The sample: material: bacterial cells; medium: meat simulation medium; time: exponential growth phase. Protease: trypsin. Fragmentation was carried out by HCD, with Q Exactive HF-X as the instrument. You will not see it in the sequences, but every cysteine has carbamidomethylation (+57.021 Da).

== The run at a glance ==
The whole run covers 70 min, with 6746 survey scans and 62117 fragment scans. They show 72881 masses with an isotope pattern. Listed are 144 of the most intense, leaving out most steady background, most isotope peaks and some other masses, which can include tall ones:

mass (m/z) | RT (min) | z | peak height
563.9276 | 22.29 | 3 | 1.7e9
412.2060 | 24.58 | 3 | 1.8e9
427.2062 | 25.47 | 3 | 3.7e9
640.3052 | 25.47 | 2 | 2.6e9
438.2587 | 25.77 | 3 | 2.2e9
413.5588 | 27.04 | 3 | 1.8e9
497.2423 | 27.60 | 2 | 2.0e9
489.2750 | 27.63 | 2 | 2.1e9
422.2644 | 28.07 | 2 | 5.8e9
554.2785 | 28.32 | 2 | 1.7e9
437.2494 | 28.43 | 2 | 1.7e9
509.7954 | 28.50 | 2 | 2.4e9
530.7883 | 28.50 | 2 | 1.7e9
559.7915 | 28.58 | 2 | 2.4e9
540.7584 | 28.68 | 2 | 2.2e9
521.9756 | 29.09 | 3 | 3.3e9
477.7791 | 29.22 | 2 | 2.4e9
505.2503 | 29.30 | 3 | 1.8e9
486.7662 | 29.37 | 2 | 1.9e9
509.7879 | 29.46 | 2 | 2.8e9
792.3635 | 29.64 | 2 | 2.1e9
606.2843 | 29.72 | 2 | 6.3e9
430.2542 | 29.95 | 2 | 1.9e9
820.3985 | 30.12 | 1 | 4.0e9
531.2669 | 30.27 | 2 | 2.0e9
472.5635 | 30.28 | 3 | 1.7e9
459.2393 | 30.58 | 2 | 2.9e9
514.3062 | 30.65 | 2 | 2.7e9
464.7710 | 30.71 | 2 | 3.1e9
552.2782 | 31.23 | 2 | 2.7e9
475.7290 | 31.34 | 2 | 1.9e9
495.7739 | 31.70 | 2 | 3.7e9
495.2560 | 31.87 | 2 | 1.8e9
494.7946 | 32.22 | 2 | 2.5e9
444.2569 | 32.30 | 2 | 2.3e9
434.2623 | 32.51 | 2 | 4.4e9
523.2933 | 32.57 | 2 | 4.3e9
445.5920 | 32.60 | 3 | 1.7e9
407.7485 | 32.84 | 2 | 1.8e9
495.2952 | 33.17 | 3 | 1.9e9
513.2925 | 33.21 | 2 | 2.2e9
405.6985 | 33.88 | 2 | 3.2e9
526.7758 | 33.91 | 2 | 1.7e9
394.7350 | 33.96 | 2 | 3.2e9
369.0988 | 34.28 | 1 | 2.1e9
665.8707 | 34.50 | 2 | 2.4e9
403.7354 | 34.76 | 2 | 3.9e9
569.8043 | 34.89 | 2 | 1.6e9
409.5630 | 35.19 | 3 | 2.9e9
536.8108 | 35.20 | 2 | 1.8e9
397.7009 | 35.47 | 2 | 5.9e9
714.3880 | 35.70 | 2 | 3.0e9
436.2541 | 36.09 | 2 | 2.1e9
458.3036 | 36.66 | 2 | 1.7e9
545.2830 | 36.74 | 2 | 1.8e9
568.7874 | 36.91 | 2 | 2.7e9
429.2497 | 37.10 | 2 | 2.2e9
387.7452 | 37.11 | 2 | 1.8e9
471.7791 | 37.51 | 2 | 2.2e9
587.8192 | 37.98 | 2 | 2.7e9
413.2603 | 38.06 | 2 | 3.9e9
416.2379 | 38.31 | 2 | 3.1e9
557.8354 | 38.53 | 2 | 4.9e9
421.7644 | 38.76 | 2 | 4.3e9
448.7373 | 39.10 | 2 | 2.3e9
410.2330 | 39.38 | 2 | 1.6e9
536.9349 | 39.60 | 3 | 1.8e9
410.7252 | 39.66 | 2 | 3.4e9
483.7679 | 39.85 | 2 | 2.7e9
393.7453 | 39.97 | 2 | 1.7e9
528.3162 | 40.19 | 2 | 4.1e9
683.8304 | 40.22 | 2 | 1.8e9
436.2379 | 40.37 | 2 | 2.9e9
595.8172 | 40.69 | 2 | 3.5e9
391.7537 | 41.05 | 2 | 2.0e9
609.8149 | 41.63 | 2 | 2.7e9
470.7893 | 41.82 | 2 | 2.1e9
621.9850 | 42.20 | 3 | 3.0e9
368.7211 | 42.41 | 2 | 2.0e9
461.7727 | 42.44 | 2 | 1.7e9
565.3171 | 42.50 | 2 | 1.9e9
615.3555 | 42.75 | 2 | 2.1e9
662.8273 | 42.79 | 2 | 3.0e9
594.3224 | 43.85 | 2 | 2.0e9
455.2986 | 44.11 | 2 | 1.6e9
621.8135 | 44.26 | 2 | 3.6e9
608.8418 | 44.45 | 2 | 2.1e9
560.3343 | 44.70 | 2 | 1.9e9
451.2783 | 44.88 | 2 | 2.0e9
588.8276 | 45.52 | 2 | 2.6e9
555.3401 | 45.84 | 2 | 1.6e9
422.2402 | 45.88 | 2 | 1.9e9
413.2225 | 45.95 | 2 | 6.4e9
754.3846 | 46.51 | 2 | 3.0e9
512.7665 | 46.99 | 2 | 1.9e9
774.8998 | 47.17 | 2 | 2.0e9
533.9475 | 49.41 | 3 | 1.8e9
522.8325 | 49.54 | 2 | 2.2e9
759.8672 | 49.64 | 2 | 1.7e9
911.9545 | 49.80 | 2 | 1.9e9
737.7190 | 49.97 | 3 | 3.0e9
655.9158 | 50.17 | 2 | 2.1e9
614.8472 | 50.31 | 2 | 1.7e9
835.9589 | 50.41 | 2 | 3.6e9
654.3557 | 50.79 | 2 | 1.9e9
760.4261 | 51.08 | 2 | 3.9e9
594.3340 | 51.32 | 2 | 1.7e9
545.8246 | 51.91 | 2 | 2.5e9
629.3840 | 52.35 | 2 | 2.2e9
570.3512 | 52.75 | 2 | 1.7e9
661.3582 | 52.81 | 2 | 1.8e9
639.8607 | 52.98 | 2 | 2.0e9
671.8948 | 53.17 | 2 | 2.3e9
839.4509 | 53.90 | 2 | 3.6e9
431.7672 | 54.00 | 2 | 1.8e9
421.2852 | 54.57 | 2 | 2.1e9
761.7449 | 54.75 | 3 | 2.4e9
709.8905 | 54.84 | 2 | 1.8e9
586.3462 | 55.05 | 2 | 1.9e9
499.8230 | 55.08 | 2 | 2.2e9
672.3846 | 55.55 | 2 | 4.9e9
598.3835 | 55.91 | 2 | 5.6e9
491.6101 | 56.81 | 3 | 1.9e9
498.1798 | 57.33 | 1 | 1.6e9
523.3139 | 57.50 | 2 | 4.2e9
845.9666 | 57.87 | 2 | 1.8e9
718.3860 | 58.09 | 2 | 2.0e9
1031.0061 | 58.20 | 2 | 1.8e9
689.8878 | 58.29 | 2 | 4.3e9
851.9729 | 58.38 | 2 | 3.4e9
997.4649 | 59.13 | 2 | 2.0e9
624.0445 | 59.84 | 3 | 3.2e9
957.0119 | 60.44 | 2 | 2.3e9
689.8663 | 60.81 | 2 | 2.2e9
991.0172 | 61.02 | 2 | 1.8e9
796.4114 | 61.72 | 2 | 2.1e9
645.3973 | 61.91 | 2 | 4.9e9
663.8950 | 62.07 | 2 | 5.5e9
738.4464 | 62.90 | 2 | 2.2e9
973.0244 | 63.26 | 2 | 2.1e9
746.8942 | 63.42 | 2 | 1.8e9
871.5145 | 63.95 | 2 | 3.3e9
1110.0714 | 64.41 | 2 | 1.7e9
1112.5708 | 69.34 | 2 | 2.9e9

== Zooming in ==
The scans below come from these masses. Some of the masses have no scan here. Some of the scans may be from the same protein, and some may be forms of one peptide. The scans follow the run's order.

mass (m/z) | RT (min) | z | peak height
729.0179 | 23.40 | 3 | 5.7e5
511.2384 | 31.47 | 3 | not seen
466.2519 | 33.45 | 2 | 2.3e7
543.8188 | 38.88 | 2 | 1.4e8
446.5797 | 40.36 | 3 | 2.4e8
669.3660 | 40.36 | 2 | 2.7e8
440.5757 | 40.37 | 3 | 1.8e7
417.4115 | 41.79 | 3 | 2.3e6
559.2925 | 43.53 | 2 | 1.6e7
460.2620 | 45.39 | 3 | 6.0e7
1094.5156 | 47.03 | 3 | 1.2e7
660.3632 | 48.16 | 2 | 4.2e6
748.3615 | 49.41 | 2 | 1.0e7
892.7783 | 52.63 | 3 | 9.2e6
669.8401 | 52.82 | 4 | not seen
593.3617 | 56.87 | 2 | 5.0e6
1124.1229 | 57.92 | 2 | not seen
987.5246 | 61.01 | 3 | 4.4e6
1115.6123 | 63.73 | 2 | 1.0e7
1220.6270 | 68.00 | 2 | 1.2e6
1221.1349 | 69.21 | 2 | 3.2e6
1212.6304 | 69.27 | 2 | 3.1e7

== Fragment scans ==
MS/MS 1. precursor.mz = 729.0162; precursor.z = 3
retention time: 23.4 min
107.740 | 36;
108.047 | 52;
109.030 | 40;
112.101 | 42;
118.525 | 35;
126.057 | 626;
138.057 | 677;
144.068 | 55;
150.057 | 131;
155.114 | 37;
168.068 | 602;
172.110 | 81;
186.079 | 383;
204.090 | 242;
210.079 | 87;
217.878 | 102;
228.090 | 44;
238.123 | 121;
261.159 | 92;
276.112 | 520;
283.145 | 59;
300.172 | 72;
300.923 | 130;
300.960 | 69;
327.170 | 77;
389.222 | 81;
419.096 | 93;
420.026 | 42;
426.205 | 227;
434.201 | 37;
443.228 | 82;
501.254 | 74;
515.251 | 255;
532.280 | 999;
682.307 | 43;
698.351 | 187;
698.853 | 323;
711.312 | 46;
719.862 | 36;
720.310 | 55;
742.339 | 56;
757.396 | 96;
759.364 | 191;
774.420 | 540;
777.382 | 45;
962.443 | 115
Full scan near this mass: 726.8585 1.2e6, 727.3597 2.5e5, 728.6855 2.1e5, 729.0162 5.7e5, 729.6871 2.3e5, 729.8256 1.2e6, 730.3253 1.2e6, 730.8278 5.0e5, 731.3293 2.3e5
Annotated peaks: none made
Proposed peptide: unidentified

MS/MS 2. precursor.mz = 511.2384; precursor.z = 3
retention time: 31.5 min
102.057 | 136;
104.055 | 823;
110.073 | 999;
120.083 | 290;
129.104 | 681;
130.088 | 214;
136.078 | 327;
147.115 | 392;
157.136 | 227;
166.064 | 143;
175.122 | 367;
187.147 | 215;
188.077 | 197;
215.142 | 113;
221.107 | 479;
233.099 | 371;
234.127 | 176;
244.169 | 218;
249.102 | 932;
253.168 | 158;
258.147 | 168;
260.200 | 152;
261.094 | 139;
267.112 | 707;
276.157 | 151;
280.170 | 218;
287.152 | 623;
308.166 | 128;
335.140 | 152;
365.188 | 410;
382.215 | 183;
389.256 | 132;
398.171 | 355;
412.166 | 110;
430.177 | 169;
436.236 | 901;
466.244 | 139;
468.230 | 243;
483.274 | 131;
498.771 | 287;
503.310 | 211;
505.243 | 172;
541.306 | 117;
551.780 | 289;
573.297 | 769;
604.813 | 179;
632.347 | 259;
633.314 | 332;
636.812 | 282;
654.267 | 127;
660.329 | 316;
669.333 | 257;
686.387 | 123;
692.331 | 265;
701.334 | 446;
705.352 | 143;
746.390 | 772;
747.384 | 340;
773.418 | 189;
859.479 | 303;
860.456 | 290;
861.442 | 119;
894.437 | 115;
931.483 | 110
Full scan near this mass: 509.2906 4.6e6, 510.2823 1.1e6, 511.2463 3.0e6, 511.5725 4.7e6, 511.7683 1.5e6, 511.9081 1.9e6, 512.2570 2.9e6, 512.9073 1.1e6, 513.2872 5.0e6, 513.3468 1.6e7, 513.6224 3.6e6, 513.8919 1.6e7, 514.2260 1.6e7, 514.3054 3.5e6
Annotated peaks: none made
Proposed peptide: unassigned

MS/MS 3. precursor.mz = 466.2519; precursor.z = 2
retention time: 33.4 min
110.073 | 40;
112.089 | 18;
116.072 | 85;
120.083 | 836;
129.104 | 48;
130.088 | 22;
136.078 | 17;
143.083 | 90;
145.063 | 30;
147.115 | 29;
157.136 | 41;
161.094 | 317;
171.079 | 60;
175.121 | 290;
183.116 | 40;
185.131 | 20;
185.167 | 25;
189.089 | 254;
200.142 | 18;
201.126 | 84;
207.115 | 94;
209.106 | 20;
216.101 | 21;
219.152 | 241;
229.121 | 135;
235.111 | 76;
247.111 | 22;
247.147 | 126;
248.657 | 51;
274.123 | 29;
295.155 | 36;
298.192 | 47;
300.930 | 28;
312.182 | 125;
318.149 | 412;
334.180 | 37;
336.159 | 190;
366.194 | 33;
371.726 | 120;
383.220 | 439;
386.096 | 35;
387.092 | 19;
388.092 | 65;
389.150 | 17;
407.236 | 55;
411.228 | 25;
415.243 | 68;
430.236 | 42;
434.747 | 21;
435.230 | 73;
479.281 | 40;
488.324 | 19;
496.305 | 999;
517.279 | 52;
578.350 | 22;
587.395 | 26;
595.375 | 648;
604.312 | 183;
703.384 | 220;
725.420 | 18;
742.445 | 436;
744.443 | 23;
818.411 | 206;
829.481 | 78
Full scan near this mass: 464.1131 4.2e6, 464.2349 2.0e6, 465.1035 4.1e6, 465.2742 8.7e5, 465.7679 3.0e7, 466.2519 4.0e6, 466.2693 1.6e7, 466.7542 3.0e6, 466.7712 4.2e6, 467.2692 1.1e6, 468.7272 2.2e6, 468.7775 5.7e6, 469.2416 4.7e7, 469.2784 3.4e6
Annotated peaks: 175.121 = y1; 517.279 = y4; 604.312 = y5; 703.384 = y6; 818.411 = y7; 229.121 = b2; 201.126 = a2; 112.089 = imm R-17
Proposed peptide: IDVSNVER
Confidence: very likely, 90%
From: Ribokinase (rbsK, A0A7Z8CX20)
Probable second peptide in the scan: TSFVIAHR, 2+, precursor 465.77. Ions: 189.089 = b2; 312.182 = y2; 336.159 = b3; 383.220 = y3; 435.230 = b4; 496.305 = y4; 595.375 = y5; 742.445 = y6; 829.481 = y7

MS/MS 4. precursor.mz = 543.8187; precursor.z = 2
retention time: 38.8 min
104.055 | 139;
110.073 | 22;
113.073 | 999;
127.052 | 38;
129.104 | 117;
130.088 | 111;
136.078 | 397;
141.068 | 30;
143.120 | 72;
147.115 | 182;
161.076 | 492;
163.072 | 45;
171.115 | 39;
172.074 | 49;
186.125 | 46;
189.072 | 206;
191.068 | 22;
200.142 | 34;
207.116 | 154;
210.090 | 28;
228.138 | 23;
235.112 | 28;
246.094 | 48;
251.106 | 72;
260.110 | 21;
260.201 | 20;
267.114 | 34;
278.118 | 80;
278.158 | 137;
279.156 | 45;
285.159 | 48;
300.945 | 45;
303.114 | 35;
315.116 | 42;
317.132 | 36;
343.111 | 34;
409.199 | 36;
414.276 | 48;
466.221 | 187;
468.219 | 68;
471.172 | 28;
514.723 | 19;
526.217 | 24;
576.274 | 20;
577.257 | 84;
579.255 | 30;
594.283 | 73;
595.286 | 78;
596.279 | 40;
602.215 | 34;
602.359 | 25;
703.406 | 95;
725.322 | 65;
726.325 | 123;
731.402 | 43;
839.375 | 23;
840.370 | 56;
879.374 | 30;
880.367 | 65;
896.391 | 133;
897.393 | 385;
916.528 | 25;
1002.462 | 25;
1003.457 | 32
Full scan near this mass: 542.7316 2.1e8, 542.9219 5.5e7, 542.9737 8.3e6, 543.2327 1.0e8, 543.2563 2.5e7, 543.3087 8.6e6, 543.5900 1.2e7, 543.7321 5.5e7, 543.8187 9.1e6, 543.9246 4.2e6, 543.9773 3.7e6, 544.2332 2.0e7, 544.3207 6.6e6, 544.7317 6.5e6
Annotated peaks: 147.115 = y1; 260.201 = y2; 414.276 = y4; 602.359 = y6; 703.406 = y7; 916.528 = y9; 171.115 = b2; 285.159 = b3; 129.104 = y1-18; 130.088 = y1-17; 143.120 = a2
Proposed peptide: GINVTSTPGIK
Confidence: very likely, 90%
From: Type 1 glutamine amidotransferase (MX635_05215, A0AAW8R8W0)
Probable second peptide in the scan: GMGNMQGMMK, 2+, precursor 542.73. Ions: 189.072 = b2; 246.094 = b3; 278.158 = y2; 409.199 = y3; 466.221 = y4; 594.283 = y5; 725.322 = y6; 896.391 = y8

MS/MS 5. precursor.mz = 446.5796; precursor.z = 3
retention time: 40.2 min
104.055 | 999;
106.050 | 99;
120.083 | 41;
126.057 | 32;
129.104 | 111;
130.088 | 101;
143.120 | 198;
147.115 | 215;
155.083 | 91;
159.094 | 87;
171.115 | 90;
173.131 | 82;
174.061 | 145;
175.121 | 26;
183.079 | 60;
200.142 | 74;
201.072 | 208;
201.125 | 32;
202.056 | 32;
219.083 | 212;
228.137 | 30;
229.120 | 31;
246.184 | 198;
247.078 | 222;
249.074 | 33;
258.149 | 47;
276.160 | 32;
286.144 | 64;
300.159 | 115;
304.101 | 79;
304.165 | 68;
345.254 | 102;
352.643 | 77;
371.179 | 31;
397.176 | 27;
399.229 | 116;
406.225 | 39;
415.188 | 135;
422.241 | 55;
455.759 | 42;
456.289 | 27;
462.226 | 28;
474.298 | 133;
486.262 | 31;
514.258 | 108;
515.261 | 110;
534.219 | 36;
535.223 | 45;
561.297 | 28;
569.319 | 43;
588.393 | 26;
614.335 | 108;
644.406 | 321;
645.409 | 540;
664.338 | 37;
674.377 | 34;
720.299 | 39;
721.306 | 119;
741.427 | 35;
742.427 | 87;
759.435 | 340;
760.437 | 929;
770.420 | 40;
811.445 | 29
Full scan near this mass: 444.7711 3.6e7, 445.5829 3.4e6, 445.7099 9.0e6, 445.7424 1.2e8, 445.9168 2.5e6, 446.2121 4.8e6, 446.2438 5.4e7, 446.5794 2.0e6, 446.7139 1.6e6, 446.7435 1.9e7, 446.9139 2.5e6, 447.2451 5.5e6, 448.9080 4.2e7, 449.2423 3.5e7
Annotated peaks: 147.115 = y1; 276.160 = y2; 462.226 = y4; 561.297 = y5; 674.377 = y6; 811.445 = y7; 406.225 = y7(2+); 455.759 = y8(2+); 569.319 = y11(2+); 129.104 = y1-18; 130.088 = y1-17; 258.149 = y2-18; 183.079 = b2-18; 759.435 = b8-18
Proposed peptide: EAGGIVHLVGEEK
Confidence: very likely, 90%
From: Type 1 glutamine amidotransferase (MX635_05215, A0AAW8R8W0)
Probable second peptide in the scan: MDGIEVVK, 2+, precursor 445.74. Ions: 246.184 = y2; 247.078 = b2; 304.101 = b3; 345.254 = y3; 474.298 = y4; 644.406 = y6

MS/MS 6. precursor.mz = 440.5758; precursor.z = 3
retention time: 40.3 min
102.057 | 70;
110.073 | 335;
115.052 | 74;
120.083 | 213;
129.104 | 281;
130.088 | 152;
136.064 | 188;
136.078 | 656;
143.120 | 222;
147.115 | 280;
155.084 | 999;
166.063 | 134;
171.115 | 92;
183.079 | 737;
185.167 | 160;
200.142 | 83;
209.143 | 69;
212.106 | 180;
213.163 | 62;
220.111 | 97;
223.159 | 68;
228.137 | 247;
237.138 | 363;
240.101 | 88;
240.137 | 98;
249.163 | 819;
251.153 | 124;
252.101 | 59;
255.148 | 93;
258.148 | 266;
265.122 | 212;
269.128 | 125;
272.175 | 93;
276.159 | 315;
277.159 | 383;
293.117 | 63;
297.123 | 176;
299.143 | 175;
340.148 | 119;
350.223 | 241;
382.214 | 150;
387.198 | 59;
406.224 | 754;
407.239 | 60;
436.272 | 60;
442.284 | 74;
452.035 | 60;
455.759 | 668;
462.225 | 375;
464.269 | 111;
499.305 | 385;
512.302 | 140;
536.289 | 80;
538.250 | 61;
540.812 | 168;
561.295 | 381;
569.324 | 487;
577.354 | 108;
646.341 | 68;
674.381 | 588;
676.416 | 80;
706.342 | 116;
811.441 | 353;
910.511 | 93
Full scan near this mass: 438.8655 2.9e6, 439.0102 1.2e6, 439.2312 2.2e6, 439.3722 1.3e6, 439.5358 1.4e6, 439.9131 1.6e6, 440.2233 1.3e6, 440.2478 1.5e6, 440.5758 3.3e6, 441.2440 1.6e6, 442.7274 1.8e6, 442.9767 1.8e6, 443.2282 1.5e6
Relative to scan 5, this peptide measures about 18.01 Da lighter. Shared peaks include that scan's y2, y4, y5, y6, y7, y7(2+), y8(2+) and y11(2+).
Annotated peaks: 147.115 = y1; 276.159 = y2; 462.225 = y4; 561.295 = y5; 674.381 = y6; 811.441 = y7; 406.224 = y7(2+); 910.511 = y8; 455.759 = y8(2+); 512.302 = y9(2+); 540.812 = y10(2+); 569.324 = y11(2+); 183.079 = b2; 240.101 = b3; 297.123 = b4; 646.341 = b7; 129.104 = y1-18; 130.088 = y1-17; 258.148 = y2-18; 155.084 = a2; 212.106 = a3; 269.128 = a4; 115.052 = internal GG; 143.120 = internal GI-28; 171.115 = internal GI; 185.167 = internal IV-28; 209.143 = internal VH-28; 213.163 = internal IV; 223.159 = internal HL-28; 228.137 = internal GGI; 237.138 = internal VH; 251.153 = internal HL; 350.223 = internal IVH; 102.057 = imm E; 110.073 = imm H
Proposed peptide: [Glu->pyro-Glu]-EAGGIVHLVGEEK
Confidence: likely, 75%
Competing matches: anything else - long shot, 25%
From: Type 1 glutamine amidotransferase (MX635_05215, A0AAW8R8W0), if the peptide is right

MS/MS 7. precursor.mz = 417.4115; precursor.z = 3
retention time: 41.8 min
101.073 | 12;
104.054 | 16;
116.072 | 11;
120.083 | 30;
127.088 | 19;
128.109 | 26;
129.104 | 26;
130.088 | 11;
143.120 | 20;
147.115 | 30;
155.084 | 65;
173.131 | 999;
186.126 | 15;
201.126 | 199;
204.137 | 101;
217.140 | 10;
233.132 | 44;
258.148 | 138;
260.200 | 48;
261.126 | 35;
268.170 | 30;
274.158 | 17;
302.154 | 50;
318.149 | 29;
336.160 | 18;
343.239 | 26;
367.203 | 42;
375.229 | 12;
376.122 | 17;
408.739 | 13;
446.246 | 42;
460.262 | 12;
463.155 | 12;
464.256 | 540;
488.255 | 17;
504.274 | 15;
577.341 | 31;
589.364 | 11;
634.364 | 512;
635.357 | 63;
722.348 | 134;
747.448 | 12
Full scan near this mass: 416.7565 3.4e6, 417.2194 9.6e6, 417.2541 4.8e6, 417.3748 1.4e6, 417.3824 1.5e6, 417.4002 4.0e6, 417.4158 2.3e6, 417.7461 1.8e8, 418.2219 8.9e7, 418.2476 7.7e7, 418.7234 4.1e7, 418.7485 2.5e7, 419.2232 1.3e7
Annotated peaks: none made
Proposed peptide: no peptide assigned

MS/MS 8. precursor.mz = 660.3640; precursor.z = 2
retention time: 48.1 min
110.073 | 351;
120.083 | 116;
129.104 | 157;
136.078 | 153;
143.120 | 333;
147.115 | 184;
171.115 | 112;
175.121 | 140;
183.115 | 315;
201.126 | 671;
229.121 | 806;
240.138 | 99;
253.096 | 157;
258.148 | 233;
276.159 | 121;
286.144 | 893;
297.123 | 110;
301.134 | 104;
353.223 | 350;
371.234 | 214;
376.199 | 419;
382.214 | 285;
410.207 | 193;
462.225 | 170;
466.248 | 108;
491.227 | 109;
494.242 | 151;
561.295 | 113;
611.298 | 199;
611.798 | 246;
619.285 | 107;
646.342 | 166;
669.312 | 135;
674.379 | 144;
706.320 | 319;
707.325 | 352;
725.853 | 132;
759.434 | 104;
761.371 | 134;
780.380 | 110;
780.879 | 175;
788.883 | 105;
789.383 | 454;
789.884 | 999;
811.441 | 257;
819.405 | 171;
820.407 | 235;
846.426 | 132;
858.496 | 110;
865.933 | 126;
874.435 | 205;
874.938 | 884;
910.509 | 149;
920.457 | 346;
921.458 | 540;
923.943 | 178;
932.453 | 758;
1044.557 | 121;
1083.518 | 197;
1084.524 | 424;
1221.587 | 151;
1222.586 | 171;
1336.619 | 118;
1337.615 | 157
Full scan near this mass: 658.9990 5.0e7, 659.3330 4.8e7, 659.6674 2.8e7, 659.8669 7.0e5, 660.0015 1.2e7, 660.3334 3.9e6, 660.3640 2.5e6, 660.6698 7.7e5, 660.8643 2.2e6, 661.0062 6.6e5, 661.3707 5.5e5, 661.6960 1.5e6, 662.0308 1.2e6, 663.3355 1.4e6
Annotated peaks: 147.115 = y1; 276.159 = y2; 462.225 = y4; 561.295 = y5; 674.379 = y6; 811.441 = y7; 910.509 = y8; 297.123 = b4; 410.207 = b5; 646.342 = b7; 858.496 = b9; 1044.557 = b11; 129.104 = y1-18; 258.148 = y2-18; 382.214 = a5; 110.073 = imm H
Proposed peptide: [Glu->pyro-Glu]-EAGGIVHLVGEEK
Confidence: long shot, 35%
Competing matches: anything else - likely, 65%
From: Type 1 glutamine amidotransferase (MX635_05215, A0AAW8R8W0), if the peptide is right

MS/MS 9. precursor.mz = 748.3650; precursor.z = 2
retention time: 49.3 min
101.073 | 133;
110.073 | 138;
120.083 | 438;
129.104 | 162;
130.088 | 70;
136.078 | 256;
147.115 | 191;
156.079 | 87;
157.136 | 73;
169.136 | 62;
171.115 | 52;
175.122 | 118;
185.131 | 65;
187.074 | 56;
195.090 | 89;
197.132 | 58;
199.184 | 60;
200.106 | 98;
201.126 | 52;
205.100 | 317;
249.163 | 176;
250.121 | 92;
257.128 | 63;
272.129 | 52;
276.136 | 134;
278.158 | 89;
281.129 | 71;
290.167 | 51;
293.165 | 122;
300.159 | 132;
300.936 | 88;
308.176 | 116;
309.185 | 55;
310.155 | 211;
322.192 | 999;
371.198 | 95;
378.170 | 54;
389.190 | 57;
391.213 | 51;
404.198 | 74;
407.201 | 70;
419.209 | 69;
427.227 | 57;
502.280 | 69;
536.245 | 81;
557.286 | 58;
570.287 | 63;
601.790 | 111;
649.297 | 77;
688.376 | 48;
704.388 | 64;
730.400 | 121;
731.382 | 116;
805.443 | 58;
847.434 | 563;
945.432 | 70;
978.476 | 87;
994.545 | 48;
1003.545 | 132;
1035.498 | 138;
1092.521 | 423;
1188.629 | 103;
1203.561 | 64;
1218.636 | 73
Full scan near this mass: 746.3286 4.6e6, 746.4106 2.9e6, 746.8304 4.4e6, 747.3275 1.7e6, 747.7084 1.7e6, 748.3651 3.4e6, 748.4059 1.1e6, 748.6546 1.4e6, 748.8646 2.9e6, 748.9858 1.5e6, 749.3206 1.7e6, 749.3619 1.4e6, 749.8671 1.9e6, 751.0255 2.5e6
Annotated peaks: 147.115 = y1; 278.158 = y2; 407.201 = y3; 536.245 = y4; 847.434 = y7; 978.476 = y8; 1035.498 = y9; 1092.521 = y10; 205.100 = b2; 276.136 = b3; 404.198 = b4; 129.104 = y1-18; 130.088 = y1-17; 389.190 = y3-18; 1203.561 = y11-17; 601.790 = y11-18(2+); 257.128 = internal GAQ; 570.287 = internal PTLEE; 101.073 = imm Q; 120.083 = imm F
Proposed peptide: FGAQGGMPTLEEMK
Confidence: very likely, 90%
From: Ribokinase (rbsK, A0A7Z8CX20)

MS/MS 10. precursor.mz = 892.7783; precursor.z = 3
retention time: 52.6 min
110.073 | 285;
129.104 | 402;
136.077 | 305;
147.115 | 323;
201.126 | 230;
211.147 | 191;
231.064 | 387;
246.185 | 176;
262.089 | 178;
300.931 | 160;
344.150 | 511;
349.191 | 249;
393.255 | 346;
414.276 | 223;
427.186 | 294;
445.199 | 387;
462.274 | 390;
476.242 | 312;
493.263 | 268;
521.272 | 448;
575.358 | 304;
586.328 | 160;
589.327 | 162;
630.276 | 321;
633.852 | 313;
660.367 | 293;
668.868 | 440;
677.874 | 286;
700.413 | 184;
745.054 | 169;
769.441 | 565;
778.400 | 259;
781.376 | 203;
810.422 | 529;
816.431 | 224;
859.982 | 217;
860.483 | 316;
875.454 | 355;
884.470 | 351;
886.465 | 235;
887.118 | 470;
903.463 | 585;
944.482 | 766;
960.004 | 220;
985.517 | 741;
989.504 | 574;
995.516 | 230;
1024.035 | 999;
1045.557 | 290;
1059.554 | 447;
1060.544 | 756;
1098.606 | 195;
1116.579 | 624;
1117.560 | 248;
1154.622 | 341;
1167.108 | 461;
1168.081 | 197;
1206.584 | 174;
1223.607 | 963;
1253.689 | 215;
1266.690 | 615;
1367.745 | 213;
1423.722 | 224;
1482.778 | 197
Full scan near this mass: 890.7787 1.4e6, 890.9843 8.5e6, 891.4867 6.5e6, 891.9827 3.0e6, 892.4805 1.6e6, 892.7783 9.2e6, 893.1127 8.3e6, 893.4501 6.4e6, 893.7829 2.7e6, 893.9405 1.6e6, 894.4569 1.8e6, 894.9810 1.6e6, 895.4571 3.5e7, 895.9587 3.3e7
Annotated peaks: 349.191 = y3; 462.274 = y4; 575.358 = y5; 769.441 = y7; 884.470 = y8; 985.517 = y9; 493.263 = y9(2+); 1098.606 = y10; 1266.690 = y12; 633.852 = y12(2+); 1367.745 = y13; 1482.778 = y14; 810.422 = y15(2+); 903.463 = y16(2+); 960.004 = y17(2+); 995.516 = y18(2+); 1024.035 = y19(2+); 1059.554 = y20(2+); 1116.579 = y21(2+); 1167.108 = y22(2+); 778.400 = y22(3+); 231.064 = b2; 344.150 = b3; 445.199 = b4; 630.276 = b6; 427.186 = b4-18; 201.126 = internal IS; 110.073 = imm H
Proposed peptide: DDLTNAGAIWHDTPAITDGHIISSR
Confidence: very likely, 90%
From: a variant or close relative of Type 1 glutamine amidotransferase (MX635_05215, A0AAW8R8W0)

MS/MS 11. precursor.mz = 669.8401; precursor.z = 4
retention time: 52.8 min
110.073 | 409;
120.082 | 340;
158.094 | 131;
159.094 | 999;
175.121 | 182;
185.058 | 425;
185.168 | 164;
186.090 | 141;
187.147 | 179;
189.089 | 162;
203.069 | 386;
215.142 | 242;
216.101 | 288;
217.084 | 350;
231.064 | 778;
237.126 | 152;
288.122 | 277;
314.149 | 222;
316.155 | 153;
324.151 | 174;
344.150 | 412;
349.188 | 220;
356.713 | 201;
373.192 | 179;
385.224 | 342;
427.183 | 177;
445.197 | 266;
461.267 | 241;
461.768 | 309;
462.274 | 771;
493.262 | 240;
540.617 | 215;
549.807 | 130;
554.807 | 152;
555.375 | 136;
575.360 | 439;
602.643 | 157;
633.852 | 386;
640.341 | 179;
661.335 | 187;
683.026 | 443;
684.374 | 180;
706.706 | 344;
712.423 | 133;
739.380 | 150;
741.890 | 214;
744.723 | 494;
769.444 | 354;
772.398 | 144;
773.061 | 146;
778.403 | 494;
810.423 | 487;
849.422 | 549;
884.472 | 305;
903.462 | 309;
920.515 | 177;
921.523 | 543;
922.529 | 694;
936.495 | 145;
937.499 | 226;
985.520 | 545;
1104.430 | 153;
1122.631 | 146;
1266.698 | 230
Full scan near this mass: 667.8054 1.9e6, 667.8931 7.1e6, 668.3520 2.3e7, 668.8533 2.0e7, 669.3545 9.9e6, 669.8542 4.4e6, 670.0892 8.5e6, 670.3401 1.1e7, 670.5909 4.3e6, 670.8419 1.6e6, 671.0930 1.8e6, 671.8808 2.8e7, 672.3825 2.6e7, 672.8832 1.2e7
Same neutral mass as scan 10, at another charge and at about the same time. The peaks in common include that scan's y8, y9, y9(2+), y12, y12(2+), y15(2+), y16(2+) and y22(3+).
Annotated peaks: 175.121 = y1; 349.188 = y3; 462.274 = y4; 575.360 = y5; 712.423 = y6; 356.713 = y6(2+); 769.444 = y7; 385.224 = y7(2+); 884.472 = y8; 985.520 = y9; 493.262 = y9(2+); 549.807 = y10(2+); 1266.698 = y12; 633.852 = y12(2+); 684.374 = y13(2+); 741.890 = y14(2+); 810.423 = y15(2+); 540.617 = y15(3+); 903.462 = y16(2+); 602.643 = y16(3+); 640.341 = y17(3+); 683.026 = y19(3+); 706.706 = y20(3+); 744.723 = y21(3+); 778.403 = y22(3+); 231.064 = b2; 344.150 = b3; 445.197 = b4; 158.094 = y1-17; 203.069 = a2; 316.155 = a3; 186.090 = internal NA; 187.147 = internal LT-28; 189.089 = internal DT-28; 215.142 = internal LT; 216.101 = internal TN; 217.084 = internal DT; 314.149 = internal NAGA; 324.151 = internal WH; 110.073 = imm H; 159.094 = imm W
Proposed peptide: DDLTNAGAIWHDTPAITDGHIISSR
Confidence: near certain, 99%
From: a variant or close relative of Type 1 glutamine amidotransferase (MX635_05215, A0AAW8R8W0)

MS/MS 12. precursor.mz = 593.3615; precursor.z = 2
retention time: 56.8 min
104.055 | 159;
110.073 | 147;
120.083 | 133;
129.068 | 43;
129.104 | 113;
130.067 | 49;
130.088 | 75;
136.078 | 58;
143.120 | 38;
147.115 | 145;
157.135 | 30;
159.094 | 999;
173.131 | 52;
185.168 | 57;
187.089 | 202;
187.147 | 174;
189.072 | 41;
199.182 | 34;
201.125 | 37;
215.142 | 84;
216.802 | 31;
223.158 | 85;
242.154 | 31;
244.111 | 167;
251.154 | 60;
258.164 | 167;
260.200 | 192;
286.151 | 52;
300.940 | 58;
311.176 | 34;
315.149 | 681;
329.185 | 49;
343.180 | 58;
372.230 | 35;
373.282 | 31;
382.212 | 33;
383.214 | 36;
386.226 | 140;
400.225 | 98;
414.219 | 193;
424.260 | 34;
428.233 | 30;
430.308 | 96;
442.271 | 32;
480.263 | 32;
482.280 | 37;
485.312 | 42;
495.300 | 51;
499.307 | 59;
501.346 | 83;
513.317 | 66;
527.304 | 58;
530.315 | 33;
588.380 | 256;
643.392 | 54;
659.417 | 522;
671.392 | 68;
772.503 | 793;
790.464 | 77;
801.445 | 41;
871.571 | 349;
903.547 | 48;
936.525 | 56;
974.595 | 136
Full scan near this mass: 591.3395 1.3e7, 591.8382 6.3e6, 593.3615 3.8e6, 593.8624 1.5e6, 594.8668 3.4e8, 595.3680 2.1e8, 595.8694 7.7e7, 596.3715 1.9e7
Annotated peaks: 147.115 = y1; 260.200 = y2; 373.282 = y3; 430.308 = y4; 501.346 = y5; 588.380 = y6; 659.417 = y7; 772.503 = y8; 871.571 = y9; 129.068 = b2; 315.149 = b3; 414.219 = b4; 527.304 = b5; 129.104 = y1-18; 130.088 = y1-17; 386.226 = a4; 499.307 = a5; 242.154 = internal AGI; 244.111 = internal GW; 329.185 = internal SAGI; 343.180 = internal GWV; 159.094 = imm W
Proposed peptide: AGWVLASAGILK
Confidence: near certain, 99%
From: Type 1 glutamine amidotransferase (MX635_05215, A0AAW8R8W0)

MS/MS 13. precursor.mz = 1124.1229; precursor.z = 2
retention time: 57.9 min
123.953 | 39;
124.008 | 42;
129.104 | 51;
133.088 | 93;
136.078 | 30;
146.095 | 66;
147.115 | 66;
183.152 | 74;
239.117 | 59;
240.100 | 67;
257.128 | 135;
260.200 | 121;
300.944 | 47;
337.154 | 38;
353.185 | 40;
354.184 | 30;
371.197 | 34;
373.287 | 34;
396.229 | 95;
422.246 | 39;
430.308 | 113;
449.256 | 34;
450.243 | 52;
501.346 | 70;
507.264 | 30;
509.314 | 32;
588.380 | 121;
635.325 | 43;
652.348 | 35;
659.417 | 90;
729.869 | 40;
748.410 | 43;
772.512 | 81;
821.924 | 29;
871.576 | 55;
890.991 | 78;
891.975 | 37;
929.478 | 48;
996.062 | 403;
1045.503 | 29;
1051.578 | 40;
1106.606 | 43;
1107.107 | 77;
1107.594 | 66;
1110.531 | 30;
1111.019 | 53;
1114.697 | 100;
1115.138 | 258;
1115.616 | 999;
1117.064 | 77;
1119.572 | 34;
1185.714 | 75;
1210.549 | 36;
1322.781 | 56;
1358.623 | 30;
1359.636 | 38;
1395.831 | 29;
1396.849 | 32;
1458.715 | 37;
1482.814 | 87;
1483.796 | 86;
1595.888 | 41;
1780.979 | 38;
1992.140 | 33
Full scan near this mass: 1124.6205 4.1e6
Relative to scan 12, this peptide measures about 1061.52 Da heavier. The peaks in common include that scan's y1, y2, y3, y4, y5, y6, y7 and y9.
Annotated peaks: 147.115 = y1; 260.200 = y2; 373.287 = y3; 430.308 = y4; 501.346 = y5; 588.380 = y6; 659.417 = y7; 871.576 = y9; 1185.714 = y12; 1322.781 = y13; 1482.814 = y14; 1595.888 = y15; 1780.979 = y17; 890.991 = y17(2+); 996.062 = y19(2+); 257.128 = b2; 354.184 = b3; 652.348 = b6; 129.104 = y1-18; 1051.578 = y20-17(2+); 239.117 = b2-18; 240.100 = b2-17; 337.154 = b3-17; 449.256 = b4-18; 450.243 = b4-17; 507.264 = b5-17; 635.325 = b6-17; 748.410 = b7-17; 1045.503 = b9-17; 1359.636 = b12-17; 1458.715 = b13-17; 821.924 = b15-17(2+); 929.478 = b18-17(2+); 1115.616 = precursor-17(2+); 396.229 = internal QPIG; 509.314 = internal PIGQI
Proposed peptide: QQPIGQICHAGWVLASAGILK
Confidence: near certain, 99%
From: Type 1 glutamine amidotransferase (MX635_05215, A0AAW8R8W0)

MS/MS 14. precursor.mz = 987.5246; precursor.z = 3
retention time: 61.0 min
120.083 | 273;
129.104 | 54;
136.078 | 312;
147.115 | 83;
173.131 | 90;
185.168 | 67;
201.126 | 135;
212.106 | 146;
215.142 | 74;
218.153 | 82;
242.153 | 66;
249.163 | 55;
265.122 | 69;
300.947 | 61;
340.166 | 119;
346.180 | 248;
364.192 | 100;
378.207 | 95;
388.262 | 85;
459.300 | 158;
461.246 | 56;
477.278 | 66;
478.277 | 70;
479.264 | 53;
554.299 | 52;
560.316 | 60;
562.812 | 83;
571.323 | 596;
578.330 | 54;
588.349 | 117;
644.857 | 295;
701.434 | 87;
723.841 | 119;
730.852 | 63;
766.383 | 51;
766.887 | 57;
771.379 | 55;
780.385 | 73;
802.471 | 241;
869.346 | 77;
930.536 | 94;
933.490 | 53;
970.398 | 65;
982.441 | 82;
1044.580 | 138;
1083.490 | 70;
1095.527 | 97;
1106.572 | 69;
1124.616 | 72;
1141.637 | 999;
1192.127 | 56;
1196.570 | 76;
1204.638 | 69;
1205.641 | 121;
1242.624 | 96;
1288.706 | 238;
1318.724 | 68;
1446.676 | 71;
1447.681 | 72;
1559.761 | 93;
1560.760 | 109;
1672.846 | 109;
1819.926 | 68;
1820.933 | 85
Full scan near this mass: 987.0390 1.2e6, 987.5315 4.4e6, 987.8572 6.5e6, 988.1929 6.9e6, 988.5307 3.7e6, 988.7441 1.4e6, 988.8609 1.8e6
Annotated peaks: 147.115 = y1; 218.153 = y2; 388.262 = y4; 459.300 = y5; 588.349 = y6; 701.434 = y7; 802.471 = y8; 930.536 = y9; 1044.580 = y10; 1141.637 = y11; 571.323 = y11(2+); 1288.706 = y12; 644.857 = y12(2+); 1192.127 = y21(2+); 201.126 = b2; 364.192 = b3; 477.278 = b4; 578.330 = b5; 1446.676 = b12; 723.841 = b12(2+); 1559.761 = b13; 780.385 = b13(2+); 1672.846 = b14; 1819.926 = b15; 129.104 = y1-18; 1124.616 = y11-17; 562.812 = y11-17(2+); 346.180 = b3-18; 560.316 = b5-18; 771.379 = b13-18(2+); 173.131 = a2; 212.106 = internal PN; 215.142 = internal LT; 242.153 = internal AGL; 265.122 = internal TY; 340.166 = internal PNQ; 378.207 = internal TYL; 554.299 = internal PNQTL; 120.083 = imm F; 136.078 = imm Y; 1447.681 = b12 M+1; 1560.760 = b13 M+1; 1820.933 = b15 M+1
Proposed peptide: VTYLTPNEHEFDLLFPNQTLEAGLAK
Confidence: near certain, 99%
From: Ribokinase (rbsK, A0A7Z8CX20)

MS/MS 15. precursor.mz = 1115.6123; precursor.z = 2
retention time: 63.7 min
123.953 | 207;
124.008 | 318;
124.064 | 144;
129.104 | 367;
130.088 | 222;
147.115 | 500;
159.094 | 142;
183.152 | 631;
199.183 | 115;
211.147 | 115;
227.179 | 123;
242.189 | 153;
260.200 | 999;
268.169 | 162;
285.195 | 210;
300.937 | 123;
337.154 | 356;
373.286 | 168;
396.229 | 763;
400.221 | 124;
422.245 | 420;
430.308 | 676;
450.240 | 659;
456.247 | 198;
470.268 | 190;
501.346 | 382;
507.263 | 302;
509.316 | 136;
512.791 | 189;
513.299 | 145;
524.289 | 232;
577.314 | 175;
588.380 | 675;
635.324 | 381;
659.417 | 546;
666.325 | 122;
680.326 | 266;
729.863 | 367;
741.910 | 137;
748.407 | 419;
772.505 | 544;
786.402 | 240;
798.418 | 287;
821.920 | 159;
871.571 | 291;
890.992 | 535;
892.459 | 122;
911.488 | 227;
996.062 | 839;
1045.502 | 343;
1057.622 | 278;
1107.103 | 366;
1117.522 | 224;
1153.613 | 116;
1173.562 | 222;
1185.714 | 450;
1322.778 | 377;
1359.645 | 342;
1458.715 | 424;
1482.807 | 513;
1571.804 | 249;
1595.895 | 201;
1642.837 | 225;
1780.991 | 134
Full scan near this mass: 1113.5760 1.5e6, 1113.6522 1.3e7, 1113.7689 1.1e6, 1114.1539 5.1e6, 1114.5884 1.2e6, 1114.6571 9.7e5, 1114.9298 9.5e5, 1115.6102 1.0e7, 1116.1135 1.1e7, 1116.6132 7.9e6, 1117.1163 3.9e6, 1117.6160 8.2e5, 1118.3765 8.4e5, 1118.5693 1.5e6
Against scan 13, the neutral mass is about 17.02 Da lighter. Shared peaks include that scan's y9, y12, y13, y14, y15, y17, y17(2+) and y19(2+). Moved by the same mass: that scan's b3 to 337.154, b6 to 635.324.
Annotated peaks: 147.115 = y1; 260.200 = y2; 373.286 = y3; 430.308 = y4; 501.346 = y5; 588.380 = y6; 659.417 = y7; 772.505 = y8; 871.571 = y9; 1185.714 = y12; 1322.778 = y13; 1482.807 = y14; 741.910 = y14(2+); 1595.895 = y15; 1780.991 = y17; 890.992 = y17(2+); 996.062 = y19(2+); 337.154 = b3; 450.240 = b4; 507.263 = b5; 635.324 = b6; 748.407 = b7; 1045.502 = b9; 1173.562 = b11; 1359.645 = b12; 680.326 = b12(2+); 1458.715 = b13; 729.863 = b13(2+); 1571.804 = b14; 786.402 = b14(2+); 1642.837 = b15; 821.920 = b15(2+); 129.104 = y1-18; 130.088 = y1-17; 242.189 = y2-18; 422.245 = a4; 1107.103 = precursor-17(2+); 183.152 = internal PI-28; 199.183 = internal IL-28; 211.147 = internal PI; 227.179 = internal IL; 268.169 = internal PIG; 396.229 = internal QPIG; 509.316 = internal PIGQI; 159.094 = imm W
Proposed peptide: [Gln->pyro-Glu]-QQPIGQICHAGWVLASAGILK
Confidence: near certain, 99%
From: Type 1 glutamine amidotransferase (MX635_05215, A0AAW8R8W0)

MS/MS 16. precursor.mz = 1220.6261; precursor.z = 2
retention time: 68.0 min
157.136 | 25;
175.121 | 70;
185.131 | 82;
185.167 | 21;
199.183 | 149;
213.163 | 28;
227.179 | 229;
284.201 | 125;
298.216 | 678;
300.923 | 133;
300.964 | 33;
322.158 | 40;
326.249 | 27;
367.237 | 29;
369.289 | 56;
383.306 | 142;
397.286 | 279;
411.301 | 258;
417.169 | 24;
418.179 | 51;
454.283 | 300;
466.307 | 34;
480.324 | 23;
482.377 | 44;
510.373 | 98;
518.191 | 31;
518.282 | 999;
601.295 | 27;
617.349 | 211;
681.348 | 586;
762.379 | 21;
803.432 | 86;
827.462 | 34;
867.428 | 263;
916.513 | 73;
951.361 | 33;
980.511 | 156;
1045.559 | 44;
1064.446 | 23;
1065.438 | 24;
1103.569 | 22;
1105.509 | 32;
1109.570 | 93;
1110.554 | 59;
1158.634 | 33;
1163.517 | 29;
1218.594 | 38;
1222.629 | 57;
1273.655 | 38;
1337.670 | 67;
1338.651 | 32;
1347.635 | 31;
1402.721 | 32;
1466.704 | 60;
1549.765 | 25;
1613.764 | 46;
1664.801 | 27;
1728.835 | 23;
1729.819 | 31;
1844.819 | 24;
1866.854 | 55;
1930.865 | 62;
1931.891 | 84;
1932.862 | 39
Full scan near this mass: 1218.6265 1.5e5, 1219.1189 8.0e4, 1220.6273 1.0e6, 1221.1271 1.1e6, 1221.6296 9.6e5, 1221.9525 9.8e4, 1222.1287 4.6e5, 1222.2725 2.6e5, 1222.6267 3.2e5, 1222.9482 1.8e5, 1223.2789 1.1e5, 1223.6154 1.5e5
Annotated peaks: 175.121 = y1; 322.158 = y2; 518.282 = y4; 681.348 = y5; 867.428 = y6; 980.511 = y7; 1109.570 = y8; 1222.629 = y9; 1337.670 = y10; 1466.704 = y11; 1613.764 = y12; 1728.835 = y13; 1930.865 = y15; 227.179 = b2; 298.216 = b3; 411.301 = b4; 510.373 = b5; 827.462 = b8; 1103.569 = b10; 1218.594 = b11; 454.283 = y4-64; 617.349 = y5-64; 803.432 = y6-64; 916.513 = y7-64; 1045.559 = y8-64; 1402.721 = y11-64; 199.183 = a2; 383.306 = a4; 482.377 = a5; 157.136 = internal IA-28; 185.131 = internal IA; 185.167 = internal LV-28; 213.163 = internal LV; 284.201 = internal ALV; 397.286 = internal IALV; 417.169 = internal VSDD
Proposed peptide: IIALVSDDFEDLELWYPVM[Oxidation]R
Confidence: near certain, 99%
From: Type 1 glutamine amidotransferase (MX635_05215, A0AAW8R8W0)

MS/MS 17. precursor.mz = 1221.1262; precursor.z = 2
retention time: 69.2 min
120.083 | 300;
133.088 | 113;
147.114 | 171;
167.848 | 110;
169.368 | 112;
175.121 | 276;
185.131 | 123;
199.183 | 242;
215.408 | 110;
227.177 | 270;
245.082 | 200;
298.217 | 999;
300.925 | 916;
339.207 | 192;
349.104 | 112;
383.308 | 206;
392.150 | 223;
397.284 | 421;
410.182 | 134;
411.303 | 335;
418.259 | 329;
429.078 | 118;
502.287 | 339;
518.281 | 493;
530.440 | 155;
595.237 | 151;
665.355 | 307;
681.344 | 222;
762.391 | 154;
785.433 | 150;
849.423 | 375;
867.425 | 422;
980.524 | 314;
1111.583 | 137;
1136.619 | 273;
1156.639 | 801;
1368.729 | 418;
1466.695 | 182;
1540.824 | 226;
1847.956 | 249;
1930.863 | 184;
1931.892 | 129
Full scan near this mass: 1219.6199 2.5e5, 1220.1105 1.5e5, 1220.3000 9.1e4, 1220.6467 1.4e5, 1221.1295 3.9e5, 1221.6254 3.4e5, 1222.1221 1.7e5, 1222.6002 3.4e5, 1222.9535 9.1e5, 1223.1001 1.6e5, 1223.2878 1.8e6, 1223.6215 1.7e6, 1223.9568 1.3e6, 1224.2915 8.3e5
Annotated peaks: 175.121 = y1; 518.281 = y4; 681.344 = y5; 867.425 = y6; 980.524 = y7; 1466.695 = y11; 1930.863 = y15; 227.177 = b2; 298.217 = b3; 411.303 = b4; 199.183 = a2; 383.308 = a4; 392.150 = internal DFE; 397.284 = internal IALV; 120.083 = imm F
Proposed peptide: IIALVSDDFEDLELWYPVM[Oxidation]R as its M+1 isotope
Confidence: very likely, 85%
Competing matches: anything else - long shot, 15%
From: Type 1 glutamine amidotransferase (MX635_05215, A0AAW8R8W0)

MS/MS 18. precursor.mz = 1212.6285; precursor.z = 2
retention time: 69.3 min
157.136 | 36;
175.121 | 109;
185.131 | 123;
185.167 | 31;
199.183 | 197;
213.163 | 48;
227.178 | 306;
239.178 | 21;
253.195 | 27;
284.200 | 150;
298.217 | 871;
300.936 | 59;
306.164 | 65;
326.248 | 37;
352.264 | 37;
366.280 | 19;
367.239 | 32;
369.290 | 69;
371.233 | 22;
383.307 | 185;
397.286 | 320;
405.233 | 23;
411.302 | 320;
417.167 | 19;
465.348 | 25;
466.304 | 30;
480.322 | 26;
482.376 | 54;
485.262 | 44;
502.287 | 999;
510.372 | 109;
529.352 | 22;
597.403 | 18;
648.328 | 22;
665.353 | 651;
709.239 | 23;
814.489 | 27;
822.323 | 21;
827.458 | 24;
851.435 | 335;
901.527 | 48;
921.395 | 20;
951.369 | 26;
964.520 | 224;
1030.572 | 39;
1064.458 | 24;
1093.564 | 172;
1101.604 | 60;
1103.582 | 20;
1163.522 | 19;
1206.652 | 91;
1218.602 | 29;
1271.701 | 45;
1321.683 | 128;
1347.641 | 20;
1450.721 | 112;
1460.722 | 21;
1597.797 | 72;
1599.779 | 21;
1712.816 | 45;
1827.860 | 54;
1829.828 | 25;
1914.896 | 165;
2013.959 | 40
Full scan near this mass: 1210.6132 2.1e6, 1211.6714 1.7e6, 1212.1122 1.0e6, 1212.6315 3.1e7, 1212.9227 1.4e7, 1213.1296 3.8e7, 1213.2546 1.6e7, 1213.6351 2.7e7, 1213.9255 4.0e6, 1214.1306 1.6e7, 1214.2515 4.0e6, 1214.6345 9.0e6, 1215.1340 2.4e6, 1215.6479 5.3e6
Compared with scan 16, this peptide measures about 16.00 Da lighter. Shared peaks include scan 16's b2, b3, b4, b5, b8, b10, b11 and y1. Shifted by that mass: scan 16's y2 to 306.164, y4 to 502.287, y5 to 665.353, y6 to 851.435, y7 to 964.520.
Annotated peaks: 175.121 = y1; 306.164 = y2; 405.233 = y3; 502.287 = y4; 665.353 = y5; 851.435 = y6; 964.520 = y7; 1093.564 = y8; 1206.652 = y9; 1321.683 = y10; 1450.721 = y11; 1597.797 = y12; 1712.816 = y13; 1827.860 = y14; 1914.896 = y15; 2013.959 = y16; 227.178 = b2; 298.217 = b3; 411.302 = b4; 510.372 = b5; 597.403 = b6; 827.458 = b8; 1103.582 = b10; 1218.602 = b11; 1460.722 = b13; 485.262 = y4-17; 648.328 = y5-17; 199.183 = a2; 383.307 = a4; 482.376 = a5; 157.136 = internal IA-28; 185.131 = internal IA; 185.167 = internal LV-28; 213.163 = internal LV; 284.200 = internal ALV; 371.233 = internal ALVS; 397.286 = internal IALV; 417.167 = internal VSDD
Proposed peptide: IIALVSDDFEDLELWYPVMR
Confidence: near certain, 99%
From: Type 1 glutamine amidotransferase (MX635_05215, A0AAW8R8W0)

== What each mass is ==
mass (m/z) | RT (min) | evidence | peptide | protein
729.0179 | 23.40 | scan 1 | not assigned | -
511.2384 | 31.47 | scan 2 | not assigned | -
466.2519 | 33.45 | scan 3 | IDVSNVER | rbsK
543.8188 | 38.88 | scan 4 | GINVTSTPGIK | Type 1 glutamine amidotransferase (A0AAW8R8W0)
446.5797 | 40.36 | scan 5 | EAGGIVHLVGEEK | Type 1 glutamine amidotransferase (A0AAW8R8W0)
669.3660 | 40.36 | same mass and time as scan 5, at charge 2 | EAGGIVHLVGEEK | Type 1 glutamine amidotransferase (A0AAW8R8W0)
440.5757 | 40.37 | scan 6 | [Glu->pyro-Glu]-EAGGIVHLVGEEK (uncertain) | Type 1 glutamine amidotransferase (A0AAW8R8W0), if the peptide is right
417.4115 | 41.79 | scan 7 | not assigned | -
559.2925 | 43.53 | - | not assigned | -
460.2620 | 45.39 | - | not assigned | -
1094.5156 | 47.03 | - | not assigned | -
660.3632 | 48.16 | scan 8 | [Glu->pyro-Glu]-EAGGIVHLVGEEK (only a guess) | Type 1 glutamine amidotransferase (A0AAW8R8W0), if the peptide is right
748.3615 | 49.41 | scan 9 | FGAQGGMPTLEEMK | rbsK
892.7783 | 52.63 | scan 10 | DDLTNAGAIWHDTPAITDGHIISSR | a variant or close relative of Type 1 glutamine amidotransferase (A0AAW8R8W0)
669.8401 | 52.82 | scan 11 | DDLTNAGAIWHDTPAITDGHIISSR | a variant or close relative of Type 1 glutamine amidotransferase (A0AAW8R8W0)
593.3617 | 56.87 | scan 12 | AGWVLASAGILK | Type 1 glutamine amidotransferase (A0AAW8R8W0)
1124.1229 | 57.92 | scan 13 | QQPIGQICHAGWVLASAGILK | Type 1 glutamine amidotransferase (A0AAW8R8W0)
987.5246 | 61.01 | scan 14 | VTYLTPNEHEFDLLFPNQTLEAGLAK | rbsK
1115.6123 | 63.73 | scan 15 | [Gln->pyro-Glu]-QQPIGQICHAGWVLASAGILK | Type 1 glutamine amidotransferase (A0AAW8R8W0)
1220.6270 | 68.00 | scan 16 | IIALVSDDFEDLELWYPVM[Oxidation]R | Type 1 glutamine amidotransferase (A0AAW8R8W0)
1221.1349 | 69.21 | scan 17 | IIALVSDDFEDLELWYPVM[Oxidation]R as its M+1 isotope | Type 1 glutamine amidotransferase (A0AAW8R8W0)
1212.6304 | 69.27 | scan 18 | IIALVSDDFEDLELWYPVMR | Type 1 glutamine amidotransferase (A0AAW8R8W0)

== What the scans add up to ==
- Scans 3, 9 and 14: 3 peptides of Ribokinase (rbsK, A0A7Z8CX20). These scans cover residues 79-86, 177-202 and 276-289 of its 301 residues.
- Scans 4, 5, 10, 11, 12, 13, 15, 16, 17 and 18: 6 peptides of Type 1 glutamine amidotransferase (MX635_05215, A0AAW8R8W0) or of its close relatives. Scans 6 and 8 may belong here too.